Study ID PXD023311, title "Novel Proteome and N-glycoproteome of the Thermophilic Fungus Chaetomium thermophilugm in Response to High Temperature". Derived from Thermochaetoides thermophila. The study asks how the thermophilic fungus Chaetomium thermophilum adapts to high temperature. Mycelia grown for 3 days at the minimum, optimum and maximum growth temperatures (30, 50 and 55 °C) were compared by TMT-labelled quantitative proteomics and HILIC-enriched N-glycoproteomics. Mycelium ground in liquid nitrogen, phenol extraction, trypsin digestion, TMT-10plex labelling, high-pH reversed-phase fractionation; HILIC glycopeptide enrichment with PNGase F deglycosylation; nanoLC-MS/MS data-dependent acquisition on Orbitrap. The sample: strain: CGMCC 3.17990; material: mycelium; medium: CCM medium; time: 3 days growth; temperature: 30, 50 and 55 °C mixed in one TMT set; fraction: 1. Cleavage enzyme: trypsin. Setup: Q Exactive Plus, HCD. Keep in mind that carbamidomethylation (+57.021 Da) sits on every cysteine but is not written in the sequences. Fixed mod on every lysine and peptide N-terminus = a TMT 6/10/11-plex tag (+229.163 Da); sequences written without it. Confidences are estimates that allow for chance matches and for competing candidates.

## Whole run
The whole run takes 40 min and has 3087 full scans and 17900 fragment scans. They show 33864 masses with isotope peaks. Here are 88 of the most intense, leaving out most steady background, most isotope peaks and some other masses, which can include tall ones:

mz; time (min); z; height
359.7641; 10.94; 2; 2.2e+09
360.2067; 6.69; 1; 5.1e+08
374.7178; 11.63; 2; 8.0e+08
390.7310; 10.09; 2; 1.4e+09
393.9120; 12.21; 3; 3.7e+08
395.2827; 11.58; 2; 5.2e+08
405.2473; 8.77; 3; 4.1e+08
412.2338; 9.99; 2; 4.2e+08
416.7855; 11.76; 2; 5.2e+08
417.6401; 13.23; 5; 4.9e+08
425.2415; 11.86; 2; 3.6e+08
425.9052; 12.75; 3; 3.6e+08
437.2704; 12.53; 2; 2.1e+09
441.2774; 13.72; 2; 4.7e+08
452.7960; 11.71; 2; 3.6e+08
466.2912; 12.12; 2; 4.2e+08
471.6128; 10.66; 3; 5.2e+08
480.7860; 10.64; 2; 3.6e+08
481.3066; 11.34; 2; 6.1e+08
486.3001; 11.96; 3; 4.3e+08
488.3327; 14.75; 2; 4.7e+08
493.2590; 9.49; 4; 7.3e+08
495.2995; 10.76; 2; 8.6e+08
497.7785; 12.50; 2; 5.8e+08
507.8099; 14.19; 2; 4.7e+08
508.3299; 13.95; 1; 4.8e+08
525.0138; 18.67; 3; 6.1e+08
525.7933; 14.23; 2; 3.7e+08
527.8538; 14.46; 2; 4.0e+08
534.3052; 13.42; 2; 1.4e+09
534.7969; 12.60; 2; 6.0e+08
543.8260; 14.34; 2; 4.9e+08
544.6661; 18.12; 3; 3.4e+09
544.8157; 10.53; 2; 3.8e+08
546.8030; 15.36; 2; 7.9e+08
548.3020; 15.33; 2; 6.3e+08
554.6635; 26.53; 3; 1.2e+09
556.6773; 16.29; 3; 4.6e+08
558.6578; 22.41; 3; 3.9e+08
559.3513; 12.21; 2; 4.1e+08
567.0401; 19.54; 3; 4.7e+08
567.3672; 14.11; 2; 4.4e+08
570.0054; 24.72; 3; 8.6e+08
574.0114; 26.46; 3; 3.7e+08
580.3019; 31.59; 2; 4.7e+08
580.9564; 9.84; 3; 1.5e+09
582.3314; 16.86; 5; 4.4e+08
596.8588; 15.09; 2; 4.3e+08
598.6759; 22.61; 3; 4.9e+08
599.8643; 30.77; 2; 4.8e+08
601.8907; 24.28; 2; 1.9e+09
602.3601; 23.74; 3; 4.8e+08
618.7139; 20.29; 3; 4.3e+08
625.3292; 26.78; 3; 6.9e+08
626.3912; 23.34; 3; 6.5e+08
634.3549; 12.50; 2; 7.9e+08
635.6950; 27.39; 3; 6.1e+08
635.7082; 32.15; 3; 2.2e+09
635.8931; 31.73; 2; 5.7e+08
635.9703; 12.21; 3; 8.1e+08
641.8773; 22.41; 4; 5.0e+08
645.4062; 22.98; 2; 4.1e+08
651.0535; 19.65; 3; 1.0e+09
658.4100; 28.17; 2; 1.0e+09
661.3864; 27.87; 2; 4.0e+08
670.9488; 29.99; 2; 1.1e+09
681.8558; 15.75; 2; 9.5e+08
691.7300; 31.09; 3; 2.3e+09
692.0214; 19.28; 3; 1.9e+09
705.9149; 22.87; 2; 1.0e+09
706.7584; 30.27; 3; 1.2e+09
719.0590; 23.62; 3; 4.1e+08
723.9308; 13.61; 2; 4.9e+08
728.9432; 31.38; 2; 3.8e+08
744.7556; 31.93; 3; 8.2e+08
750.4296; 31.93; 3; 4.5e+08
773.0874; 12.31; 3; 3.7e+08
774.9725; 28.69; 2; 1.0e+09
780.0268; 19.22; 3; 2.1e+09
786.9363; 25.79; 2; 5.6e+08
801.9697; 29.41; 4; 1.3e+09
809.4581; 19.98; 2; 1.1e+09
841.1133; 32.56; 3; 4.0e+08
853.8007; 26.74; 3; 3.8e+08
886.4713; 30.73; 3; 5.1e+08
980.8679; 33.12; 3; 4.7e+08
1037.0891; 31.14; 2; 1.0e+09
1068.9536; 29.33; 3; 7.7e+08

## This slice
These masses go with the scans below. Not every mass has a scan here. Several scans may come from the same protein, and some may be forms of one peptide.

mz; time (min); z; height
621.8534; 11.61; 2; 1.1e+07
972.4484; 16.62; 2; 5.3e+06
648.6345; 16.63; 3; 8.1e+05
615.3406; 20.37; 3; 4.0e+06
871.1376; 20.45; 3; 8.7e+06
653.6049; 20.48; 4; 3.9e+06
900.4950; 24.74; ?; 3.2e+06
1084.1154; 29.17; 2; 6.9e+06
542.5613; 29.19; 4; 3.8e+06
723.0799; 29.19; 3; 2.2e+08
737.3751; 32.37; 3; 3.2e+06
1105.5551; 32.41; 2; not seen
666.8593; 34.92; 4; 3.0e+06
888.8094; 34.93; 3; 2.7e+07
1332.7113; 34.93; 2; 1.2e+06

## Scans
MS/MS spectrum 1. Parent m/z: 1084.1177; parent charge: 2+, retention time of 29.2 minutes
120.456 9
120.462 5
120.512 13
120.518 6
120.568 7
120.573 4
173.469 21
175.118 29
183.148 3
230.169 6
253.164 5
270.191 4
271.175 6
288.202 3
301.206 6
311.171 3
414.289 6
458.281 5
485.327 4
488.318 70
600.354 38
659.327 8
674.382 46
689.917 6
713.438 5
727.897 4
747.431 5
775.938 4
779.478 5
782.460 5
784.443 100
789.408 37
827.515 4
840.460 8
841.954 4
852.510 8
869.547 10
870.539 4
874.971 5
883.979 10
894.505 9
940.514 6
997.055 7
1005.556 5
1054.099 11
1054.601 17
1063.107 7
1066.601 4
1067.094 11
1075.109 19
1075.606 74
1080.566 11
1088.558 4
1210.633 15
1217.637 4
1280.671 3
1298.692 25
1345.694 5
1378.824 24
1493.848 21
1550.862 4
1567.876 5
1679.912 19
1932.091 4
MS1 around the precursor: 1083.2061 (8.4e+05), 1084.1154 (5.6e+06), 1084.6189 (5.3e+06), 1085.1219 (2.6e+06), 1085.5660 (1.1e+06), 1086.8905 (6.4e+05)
Labelled peaks: 175.12 y1; 288.20 y2; 488.32 y4; 674.38 y6; 789.41 y7; 1088.56 y10; 1298.69 y12; 727.90 y13^2; 1567.88 y14; 784.44 y14^2; 841.95 y15^2; 301.21 b1; 414.29 b2; 485.33 b3; 600.35 b4; 713.44 b5; 1378.82 b11; 689.92 b11^2; 1493.85 b12; 747.43 b12^2; 1679.91 b14; 840.46 b14^2; 883.98 b15^2; 940.51 b16^2; 997.06 b17^2; 270.19 y2-18; 271.18 y2-17; 1280.67 y12-18; 1550.86 y14-17; 852.51 b6-17; 874.97 b15-18^2; 1075.11 precursor-18^2; 1075.61 precursor-17^2; 230.17 intact tag
Proposed peptide: ALADIRPIAIDDADSIIR, 0.99
Source protein: homocitrate synthase (CTHT_0044760, G0S969, Chaetomium thermophilum)

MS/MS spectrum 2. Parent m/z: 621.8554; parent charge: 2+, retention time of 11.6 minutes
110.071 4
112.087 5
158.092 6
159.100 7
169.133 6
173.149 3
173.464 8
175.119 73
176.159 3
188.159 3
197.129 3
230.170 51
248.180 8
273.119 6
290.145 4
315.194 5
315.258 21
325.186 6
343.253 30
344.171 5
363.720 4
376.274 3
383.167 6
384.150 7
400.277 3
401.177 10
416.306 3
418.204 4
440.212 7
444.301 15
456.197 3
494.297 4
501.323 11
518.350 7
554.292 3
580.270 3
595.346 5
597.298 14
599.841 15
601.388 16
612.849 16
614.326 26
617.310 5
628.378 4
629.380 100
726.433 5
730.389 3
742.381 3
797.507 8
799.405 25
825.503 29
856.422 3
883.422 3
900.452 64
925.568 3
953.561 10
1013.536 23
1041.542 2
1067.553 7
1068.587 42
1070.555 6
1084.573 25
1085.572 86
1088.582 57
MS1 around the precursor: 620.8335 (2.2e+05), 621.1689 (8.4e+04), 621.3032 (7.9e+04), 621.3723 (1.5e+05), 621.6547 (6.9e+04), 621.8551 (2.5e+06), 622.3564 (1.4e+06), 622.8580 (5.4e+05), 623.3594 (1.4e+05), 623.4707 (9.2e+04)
Labelled peaks: 175.12 y1; 290.15 y2; 418.20 y3; 614.33 y5; 742.38 y6; 799.41 y7; 900.45 y8; 343.25 b1; 444.30 b2; 501.32 b3; 629.38 b4; 726.43 b5; 825.50 b6; 953.56 b7; 1068.59 b8; 158.09 y1-17; 273.12 y2-17; 401.18 y3-17; 597.30 y5-17; 883.42 y8-17; 315.26 a1; 416.31 a2; 601.39 a4; 797.51 a6; 925.57 a7; 612.85 precursor-18^2; 169.13 int PV-28; 197.13 int PV; 325.19 int QPV; 440.21 int PVQD; 112.09 imm R-17; 230.17 intact tag
Proposed peptide: LTGQPVQDR, 0.99
Source protein: 3-phytase (CTHT_0038500, G0S8L4, Chaetomium thermophilum)

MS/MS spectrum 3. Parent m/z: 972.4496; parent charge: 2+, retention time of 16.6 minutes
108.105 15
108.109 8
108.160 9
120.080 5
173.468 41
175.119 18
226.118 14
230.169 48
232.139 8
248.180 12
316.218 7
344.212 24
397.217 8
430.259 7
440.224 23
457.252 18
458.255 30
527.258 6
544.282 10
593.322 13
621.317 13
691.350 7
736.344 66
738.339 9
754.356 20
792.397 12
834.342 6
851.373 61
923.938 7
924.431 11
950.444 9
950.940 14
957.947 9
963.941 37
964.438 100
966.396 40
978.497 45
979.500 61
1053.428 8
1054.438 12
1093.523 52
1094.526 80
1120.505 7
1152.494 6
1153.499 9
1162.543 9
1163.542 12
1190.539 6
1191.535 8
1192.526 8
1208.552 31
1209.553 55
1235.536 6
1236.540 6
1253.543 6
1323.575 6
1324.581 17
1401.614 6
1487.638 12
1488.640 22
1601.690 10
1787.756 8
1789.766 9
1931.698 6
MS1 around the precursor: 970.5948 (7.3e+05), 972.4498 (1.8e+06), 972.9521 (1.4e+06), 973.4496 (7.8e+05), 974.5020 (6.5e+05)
Labelled peaks: 175.12 y1; 232.14 y2; 457.25 y4; 544.28 y5; 691.35 y6; 792.40 y7; 978.50 y9; 1093.52 y10; 1208.55 y11; 1323.58 y12; 344.21 b1; 458.26 b2; 621.32 b3; 736.34 b4; 851.37 b5; 966.40 b6; 1053.43 b7; 1152.49 b8; 1253.54 b9; 1487.64 b11; 440.22 y4-17; 527.26 y5-17; 1190.54 y11-18; 834.34 b5-17; 1235.54 b9-18; 316.22 a1; 430.26 a2; 593.32 a3; 963.94 precursor-17^2; 226.12 int PQ; 120.08 imm F; 230.17 intact tag; 1191.54 y11-18+i; 1236.54 b9-18+i
Proposed peptide: NNYDN[Deamidated]DSVTFSPQGR, 0.99
Source protein: Proteasome subunit alpha type (CTHT_0028210, G0S7I0, Chaetomium thermophilum)

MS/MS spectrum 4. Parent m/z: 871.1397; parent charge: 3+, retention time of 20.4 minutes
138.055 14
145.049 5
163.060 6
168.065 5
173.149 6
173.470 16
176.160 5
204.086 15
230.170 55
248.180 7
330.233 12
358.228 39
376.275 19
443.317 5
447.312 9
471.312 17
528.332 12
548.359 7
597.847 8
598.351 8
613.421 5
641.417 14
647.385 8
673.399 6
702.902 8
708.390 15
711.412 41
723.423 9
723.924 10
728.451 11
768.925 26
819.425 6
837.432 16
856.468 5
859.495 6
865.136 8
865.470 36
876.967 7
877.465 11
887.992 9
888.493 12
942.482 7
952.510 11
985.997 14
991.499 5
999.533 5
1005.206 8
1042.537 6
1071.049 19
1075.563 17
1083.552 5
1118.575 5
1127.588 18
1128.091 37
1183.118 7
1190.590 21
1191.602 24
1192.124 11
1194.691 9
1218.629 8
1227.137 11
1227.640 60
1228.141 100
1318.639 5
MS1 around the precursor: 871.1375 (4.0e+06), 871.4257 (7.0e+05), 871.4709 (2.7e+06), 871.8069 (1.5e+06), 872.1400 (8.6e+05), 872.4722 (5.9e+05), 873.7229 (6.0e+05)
Labelled peaks: 376.28 y1; 447.31 y2; 548.36 y3; 708.39 y4; 837.43 y5; 1194.69 y6; 597.85 y6^2; 647.39 y7^2; 711.41 y8^2; 768.93 y9^2; 876.97 y11^2; 942.48 y12^2; 986.00 y13^2; 1042.54 y14^2; 1071.05 y15^2; 1127.59 y16^2; 358.23 b1; 471.31 b2; 528.33 b3; 641.42 b4; 728.45 b5; 859.50 b6; 1075.56 b8; 1190.59 b9; 1318.64 b10; 887.99 b12^2; 952.51 b13^2; 1118.58 b16^2; 819.43 y5-18; 702.90 y8-17^2; 330.23 a1; 443.32 a2; 613.42 a4; 865.14 precursor-18^3; 865.47 precursor-17^3; 230.17 intact tag; 598.35 y6^2+i; 877.47 y11^2+i; 888.49 b12^2+i; 1128.09 y16^2+i; 1191.60 b9+i
Proposed peptide: QLGLSMTDDQVKECTAK, 0.99
Source protein: homocitrate synthase (CTHT_0044760, G0S969, Chaetomium thermophilum)

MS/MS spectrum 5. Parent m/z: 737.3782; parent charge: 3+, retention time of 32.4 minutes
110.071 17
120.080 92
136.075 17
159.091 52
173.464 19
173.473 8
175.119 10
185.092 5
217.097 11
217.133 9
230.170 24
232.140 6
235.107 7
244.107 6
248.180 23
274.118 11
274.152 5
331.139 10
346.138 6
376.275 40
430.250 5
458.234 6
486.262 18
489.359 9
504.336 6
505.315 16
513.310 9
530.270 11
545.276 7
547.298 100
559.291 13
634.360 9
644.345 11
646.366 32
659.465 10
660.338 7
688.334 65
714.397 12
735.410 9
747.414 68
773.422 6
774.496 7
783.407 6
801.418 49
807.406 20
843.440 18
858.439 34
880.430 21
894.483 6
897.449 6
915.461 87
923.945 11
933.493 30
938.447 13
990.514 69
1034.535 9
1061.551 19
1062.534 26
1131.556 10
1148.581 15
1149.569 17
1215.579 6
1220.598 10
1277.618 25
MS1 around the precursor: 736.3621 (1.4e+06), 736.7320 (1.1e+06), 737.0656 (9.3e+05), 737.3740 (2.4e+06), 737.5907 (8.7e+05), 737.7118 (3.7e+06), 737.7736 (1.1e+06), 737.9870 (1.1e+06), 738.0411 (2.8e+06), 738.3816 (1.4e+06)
Labelled peaks: 175.12 y1; 232.14 y2; 547.30 y5; 274.15 y5^2; 646.37 y6; 747.41 y7; 933.49 y8; 990.51 y9; 1061.55 y10; 1148.58 y11; 430.25 b2; 559.29 b3; 688.33 b4; 801.42 b5; 858.44 b6; 915.46 b7; 1062.53 b8; 1149.57 b9; 1220.60 b10; 1277.62 b11; 530.27 y5-17; 783.41 b5-18; 897.45 b7-18; 1131.56 b9-18; 660.34 a4; 773.42 a5; 1034.54 a8; 217.10 int FS-18; 235.11 int FS; 244.11 int GW; 120.08 imm F; 159.09 imm W; 230.17 intact tag
Proposed peptide: EAEEIGGFSAGWTVPFAGR, 0.90
Source protein: 3-phytase (CTHT_0038500, G0S8L4, Chaetomium thermophilum)

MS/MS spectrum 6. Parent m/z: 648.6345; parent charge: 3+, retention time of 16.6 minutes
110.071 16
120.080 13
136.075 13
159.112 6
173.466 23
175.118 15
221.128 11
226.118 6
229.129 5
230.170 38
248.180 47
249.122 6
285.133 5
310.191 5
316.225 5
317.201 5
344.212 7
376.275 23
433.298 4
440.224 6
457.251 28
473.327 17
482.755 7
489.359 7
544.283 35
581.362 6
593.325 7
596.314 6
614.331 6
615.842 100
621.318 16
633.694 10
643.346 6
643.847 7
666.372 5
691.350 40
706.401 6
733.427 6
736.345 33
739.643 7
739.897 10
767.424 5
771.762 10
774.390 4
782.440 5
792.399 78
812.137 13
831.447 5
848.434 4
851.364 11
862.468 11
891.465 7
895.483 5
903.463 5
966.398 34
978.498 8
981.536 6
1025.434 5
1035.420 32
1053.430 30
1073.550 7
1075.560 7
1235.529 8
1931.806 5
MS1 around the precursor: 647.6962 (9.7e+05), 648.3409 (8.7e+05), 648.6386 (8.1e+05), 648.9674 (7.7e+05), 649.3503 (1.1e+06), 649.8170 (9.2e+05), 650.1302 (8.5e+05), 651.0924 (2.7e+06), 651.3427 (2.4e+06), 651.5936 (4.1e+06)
Same neutral mass as scan 3, in a different charge state and at about the same time. Recurring here: scan 3's b6, b7, y1, y4, y5, y6, y7 and y9.
Labelled peaks: 175.12 y1; 457.25 y4; 229.13 y4^2; 544.28 y5; 691.35 y6; 792.40 y7; 891.47 y8; 978.50 y9; 344.21 b1; 621.32 b3; 736.35 b4; 851.36 b5; 966.40 b6; 1053.43 b7; 440.22 y4-17; 774.39 y7-18; 1035.42 b7-18; 1235.53 b9-18; 593.33 a3; 1025.43 a7; 221.13 int TF-28; 226.12 int PQ; 249.12 int TF; 120.08 imm F; 136.08 imm Y; 230.17 intact tag
Proposed peptide: NNYDN[Deamidated]DSVTFSPQGR, 0.99
Source protein: Proteasome subunit alpha type (CTHT_0028210, G0S7I0, Chaetomium thermophilum)

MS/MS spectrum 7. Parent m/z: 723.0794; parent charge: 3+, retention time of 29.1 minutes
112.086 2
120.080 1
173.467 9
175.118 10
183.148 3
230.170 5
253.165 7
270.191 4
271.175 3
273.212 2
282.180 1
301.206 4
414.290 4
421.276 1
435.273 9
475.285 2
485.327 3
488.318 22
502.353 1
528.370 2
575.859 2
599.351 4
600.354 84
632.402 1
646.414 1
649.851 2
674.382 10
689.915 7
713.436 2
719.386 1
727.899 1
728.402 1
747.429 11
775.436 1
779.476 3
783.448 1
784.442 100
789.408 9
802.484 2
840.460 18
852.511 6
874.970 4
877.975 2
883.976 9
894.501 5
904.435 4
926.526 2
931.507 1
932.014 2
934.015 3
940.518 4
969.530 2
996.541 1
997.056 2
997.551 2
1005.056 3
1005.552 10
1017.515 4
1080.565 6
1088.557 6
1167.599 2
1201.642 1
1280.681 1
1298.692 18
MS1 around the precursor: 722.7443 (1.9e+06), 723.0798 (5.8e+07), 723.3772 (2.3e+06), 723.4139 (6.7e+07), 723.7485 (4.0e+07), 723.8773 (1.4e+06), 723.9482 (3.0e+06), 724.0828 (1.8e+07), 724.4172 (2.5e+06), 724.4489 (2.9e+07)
The same neutral mass as scan 1, in a different charge state and at about the same time. Recurring here: scan 1's y1, y4, y6, y7, y10, y12, y13^2 and y14^2.
Labelled peaks: 175.12 y1; 488.32 y4; 674.38 y6; 789.41 y7; 904.44 y8; 1017.52 y9; 1088.56 y10; 1201.64 y11; 1298.69 y12; 649.85 y12^2; 727.90 y13^2; 784.44 y14^2; 934.02 y17^2; 301.21 b1; 414.29 b2; 485.33 b3; 600.35 b4; 713.44 b5; 435.27 b6^2; 575.86 b9^2; 632.40 b10^2; 689.92 b11^2; 747.43 b12^2; 840.46 b14^2; 883.98 b15^2; 940.52 b16^2; 997.06 b17^2; 270.19 y2-18; 271.18 y2-17; 1280.68 y12-18; 719.39 y13-17^2; 775.44 y14-18^2; 852.51 b6-17; 475.29 b7-17^2; 874.97 b15-18^2; 931.51 b16-18^2; 273.21 a1; 282.18 int PIA; 112.09 imm R-17; 230.17 intact tag; 728.40 y13^2+i; 932.01 b16-18^2+i; 997.55 b17^2+i
Proposed peptide: ALADIRPIAIDDADSIIR, 0.99
Source protein: homocitrate synthase (CTHT_0044760, G0S969, Chaetomium thermophilum)

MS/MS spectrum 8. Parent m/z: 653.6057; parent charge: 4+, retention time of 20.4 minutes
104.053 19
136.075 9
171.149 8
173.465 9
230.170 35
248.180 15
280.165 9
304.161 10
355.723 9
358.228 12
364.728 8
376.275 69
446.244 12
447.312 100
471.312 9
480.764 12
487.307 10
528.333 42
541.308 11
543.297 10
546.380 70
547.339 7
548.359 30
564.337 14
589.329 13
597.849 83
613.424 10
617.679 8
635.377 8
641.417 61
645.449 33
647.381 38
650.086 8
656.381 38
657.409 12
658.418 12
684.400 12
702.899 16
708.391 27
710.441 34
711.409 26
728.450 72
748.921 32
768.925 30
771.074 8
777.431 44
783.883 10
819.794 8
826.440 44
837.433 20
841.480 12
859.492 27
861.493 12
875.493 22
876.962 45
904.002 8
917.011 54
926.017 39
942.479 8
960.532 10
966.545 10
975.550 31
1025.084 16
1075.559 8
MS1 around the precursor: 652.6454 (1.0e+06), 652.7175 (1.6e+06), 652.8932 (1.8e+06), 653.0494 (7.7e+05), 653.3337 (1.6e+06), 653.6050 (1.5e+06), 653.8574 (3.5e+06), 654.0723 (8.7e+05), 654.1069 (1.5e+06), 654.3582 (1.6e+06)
The same neutral mass as scan 4, at another charge and at about the same time. Shared peaks include that scan's y4, y5, y6^2, y7^2, y8^2, y9^2, y11^2 and y12^2.
Labelled peaks: 376.28 y1; 447.31 y2; 548.36 y3; 708.39 y4; 837.43 y5; 597.85 y6^2; 647.38 y7^2; 711.41 y8^2; 768.93 y9^2; 826.44 y10^2; 876.96 y11^2; 942.48 y12^2; 358.23 b1; 471.31 b2; 528.33 b3; 641.42 b4; 728.45 b5; 859.49 b6; 960.53 b7; 1075.56 b8; 702.90 y8-17^2; 710.44 b5-18; 841.48 b6-18; 613.42 a4; 487.31 int KE; 104.05 imm M; 230.17 intact tag
Proposed peptide: QLGLSMTDDQVKECTAK, 0.99
Source protein: homocitrate synthase (CTHT_0044760, G0S969, Chaetomium thermophilum)

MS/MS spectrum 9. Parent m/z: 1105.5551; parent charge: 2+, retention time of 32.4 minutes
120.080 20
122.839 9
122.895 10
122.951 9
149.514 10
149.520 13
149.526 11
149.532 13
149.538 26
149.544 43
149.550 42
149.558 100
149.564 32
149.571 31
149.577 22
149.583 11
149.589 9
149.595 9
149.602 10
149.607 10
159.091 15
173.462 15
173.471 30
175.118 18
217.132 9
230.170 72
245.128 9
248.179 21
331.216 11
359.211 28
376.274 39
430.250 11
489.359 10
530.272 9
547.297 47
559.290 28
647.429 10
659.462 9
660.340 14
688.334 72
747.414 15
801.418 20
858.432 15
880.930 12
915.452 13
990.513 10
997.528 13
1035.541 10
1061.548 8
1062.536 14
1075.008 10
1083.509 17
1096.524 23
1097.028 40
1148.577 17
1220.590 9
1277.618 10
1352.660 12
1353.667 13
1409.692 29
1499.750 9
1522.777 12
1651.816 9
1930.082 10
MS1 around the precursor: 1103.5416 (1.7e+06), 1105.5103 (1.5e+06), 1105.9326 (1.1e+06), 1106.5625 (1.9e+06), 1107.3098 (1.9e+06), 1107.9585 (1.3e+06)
The same neutral mass as scan 5, in a different charge state and at about the same time. Recurring here: scan 5's b10, b11, y1, y5, y7, y9, y10 and y11.
Labelled peaks: 175.12 y1; 547.30 y5; 747.41 y7; 990.51 y9; 1061.55 y10; 1148.58 y11; 1352.66 y13; 1409.69 y14; 1522.78 y15; 1651.82 y16; 359.21 b1; 430.25 b2; 559.29 b3; 688.33 b4; 801.42 b5; 858.43 b6; 915.45 b7; 1062.54 b8; 1220.59 b10; 1277.62 b11; 530.27 y5-17; 331.22 a1; 660.34 a4; 120.08 imm F; 159.09 imm W; 230.17 intact tag; 1353.67 y13+i
Proposed peptide: EAEEIGGFSAGWTVPFAGR, 0.99
Source protein: 3-phytase (CTHT_0038500, G0S8L4, Chaetomium thermophilum)

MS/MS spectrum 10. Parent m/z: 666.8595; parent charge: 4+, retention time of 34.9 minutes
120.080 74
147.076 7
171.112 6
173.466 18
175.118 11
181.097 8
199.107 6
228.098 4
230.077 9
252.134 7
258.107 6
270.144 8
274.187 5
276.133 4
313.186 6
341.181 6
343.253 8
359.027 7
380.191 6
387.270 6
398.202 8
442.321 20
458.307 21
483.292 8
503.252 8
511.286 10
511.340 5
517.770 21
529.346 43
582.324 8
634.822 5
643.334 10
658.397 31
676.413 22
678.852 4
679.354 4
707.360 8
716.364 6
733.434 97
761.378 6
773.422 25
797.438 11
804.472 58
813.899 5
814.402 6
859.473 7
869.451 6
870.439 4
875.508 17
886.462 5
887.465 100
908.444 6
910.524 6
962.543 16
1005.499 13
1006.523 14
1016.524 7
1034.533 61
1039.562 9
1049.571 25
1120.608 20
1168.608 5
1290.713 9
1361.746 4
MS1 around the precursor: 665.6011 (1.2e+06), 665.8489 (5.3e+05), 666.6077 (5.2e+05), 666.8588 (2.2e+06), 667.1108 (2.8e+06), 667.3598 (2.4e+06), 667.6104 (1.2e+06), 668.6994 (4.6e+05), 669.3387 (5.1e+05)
Labelled peaks: 175.12 y1; 274.19 y2; 387.27 y3; 458.31 y4; 676.41 y6; 733.43 y7; 804.47 y8; 875.51 y9; 962.54 y10; 1049.57 y11; 1120.61 y12; 1290.71 y14; 1361.75 y15; 343.25 b1; 442.32 b2; 658.40 b4; 773.42 b5; 887.47 b6; 1034.53 b7; 511.34 b3-18; 869.45 b6-18; 870.44 b6-17; 1016.52 b7-18; 859.47 a6; 171.11 int GL; 181.10 int PT-18; 199.11 int PT; 230.08 int N[Deamidated]N; 252.13 int PTA-18; 270.14 int PTA; 276.13 int AGF; 313.19 int AAGL; 341.18 int PTAA; 398.20 int PTAAG; 511.29 int PTAAGL; 120.08 imm F
Proposed peptide: IVSEN[Deamidated]NFPTAAGLASSAAGFAALVR, 0.95
Source protein: Diphosphomevalonate decarboxylase (CTHT_0020910, G0S3G3, Chaetomium thermophilum)

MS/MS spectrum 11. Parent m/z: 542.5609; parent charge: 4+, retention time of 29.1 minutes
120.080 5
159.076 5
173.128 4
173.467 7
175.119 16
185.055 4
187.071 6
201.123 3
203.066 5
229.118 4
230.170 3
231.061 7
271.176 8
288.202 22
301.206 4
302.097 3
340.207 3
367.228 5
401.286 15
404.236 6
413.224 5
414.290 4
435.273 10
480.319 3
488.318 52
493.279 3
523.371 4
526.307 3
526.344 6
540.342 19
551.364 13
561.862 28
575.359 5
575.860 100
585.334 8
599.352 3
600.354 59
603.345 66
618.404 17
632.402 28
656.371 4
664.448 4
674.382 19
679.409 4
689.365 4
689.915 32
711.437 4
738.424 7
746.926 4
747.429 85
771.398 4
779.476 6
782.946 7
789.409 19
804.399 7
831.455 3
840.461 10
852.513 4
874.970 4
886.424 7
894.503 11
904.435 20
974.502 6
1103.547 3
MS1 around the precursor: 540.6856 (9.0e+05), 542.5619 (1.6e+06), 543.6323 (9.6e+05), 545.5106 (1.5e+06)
Same neutral mass as scan 7, at another charge and at about the same time. Recurring here: that scan's b11^2, b12^2, b14^2, y1, y4, y6, y7 and y8.
Labelled peaks: 175.12 y1; 288.20 y2; 401.29 y3; 488.32 y4; 603.35 y5; 674.38 y6; 789.41 y7; 904.44 y8; 301.21 b1; 414.29 b2; 600.35 b4; 435.27 b6^2; 540.34 b8^2; 575.86 b9^2; 632.40 b10^2; 689.92 b11^2; 747.43 b12^2; 782.95 b13^2; 840.46 b14^2; 271.18 y2-17; 585.33 y5-18; 656.37 y6-18; 771.40 y7-18; 886.42 y8-18; 852.51 b6-17; 738.42 b12-18^2; 831.46 b14-18^2; 874.97 b15-18^2; 159.08 int AD-28; 173.13 int SI-28; 185.06 int DS-18; 187.07 int AD; 201.12 int SI; 203.07 int DS; 229.12 int DI; 231.06 int DD; 302.10 int DDA; 230.17 intact tag
Proposed peptide: ALADIRPIAIDDADSIIR, 0.99
Source protein: homocitrate synthase (CTHT_0044760, G0S969, Chaetomium thermophilum)

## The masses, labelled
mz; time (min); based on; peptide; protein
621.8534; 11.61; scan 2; LTGQPVQDR; 3-phytase (G0S8L4)
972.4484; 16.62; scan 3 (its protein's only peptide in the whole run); NNYDN[Deamidated]DSVTFSPQGR; Proteasome subunit alpha type (G0S7I0) (rests on one peptide)
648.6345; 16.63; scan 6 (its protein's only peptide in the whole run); NNYDN[Deamidated]DSVTFSPQGR; Proteasome subunit alpha type (G0S7I0) (rests on one peptide)
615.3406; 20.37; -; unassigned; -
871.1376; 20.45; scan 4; QLGLSMTDDQVKECTAK; homocitrate synthase (G0S969)
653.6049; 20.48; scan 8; QLGLSMTDDQVKECTAK; homocitrate synthase (G0S969)
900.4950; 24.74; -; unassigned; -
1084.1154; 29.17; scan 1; ALADIRPIAIDDADSIIR; homocitrate synthase (G0S969)
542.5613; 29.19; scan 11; ALADIRPIAIDDADSIIR; homocitrate synthase (G0S969)
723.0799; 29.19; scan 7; ALADIRPIAIDDADSIIR; homocitrate synthase (G0S969)
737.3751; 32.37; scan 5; EAEEIGGFSAGWTVPFAGR; 3-phytase (G0S8L4)
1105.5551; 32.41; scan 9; EAEEIGGFSAGWTVPFAGR; 3-phytase (G0S8L4)
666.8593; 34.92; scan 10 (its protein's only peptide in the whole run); IVSEN[Deamidated]NFPTAAGLASSAAGFAALVR; Diphosphomevalonate decarboxylase (G0S3G3) (rests on one peptide)
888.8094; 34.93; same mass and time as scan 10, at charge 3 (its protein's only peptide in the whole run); IVSEN[Deamidated]NFPTAAGLASSAAGFAALVR; Diphosphomevalonate decarboxylase (G0S3G3) (rests on one peptide)
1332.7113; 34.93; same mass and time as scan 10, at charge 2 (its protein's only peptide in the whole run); IVSEN[Deamidated]NFPTAAGLASSAAGFAALVR; Diphosphomevalonate decarboxylase (G0S3G3) (rests on one peptide)

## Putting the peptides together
- Scans 1, 4, 7, 8 and 11: 2 peptides of homocitrate synthase (CTHT_0044760, G0S969, Chaetomium thermophilum). These scans cover residues 368-384 and 387-404 of its 437 residues.
- Scans 2, 5 and 9: 2 peptides of 3-phytase (CTHT_0038500, G0S8L4, Chaetomium thermophilum). These scans cover residues 895-903 and 956-974 of its 1052 residues.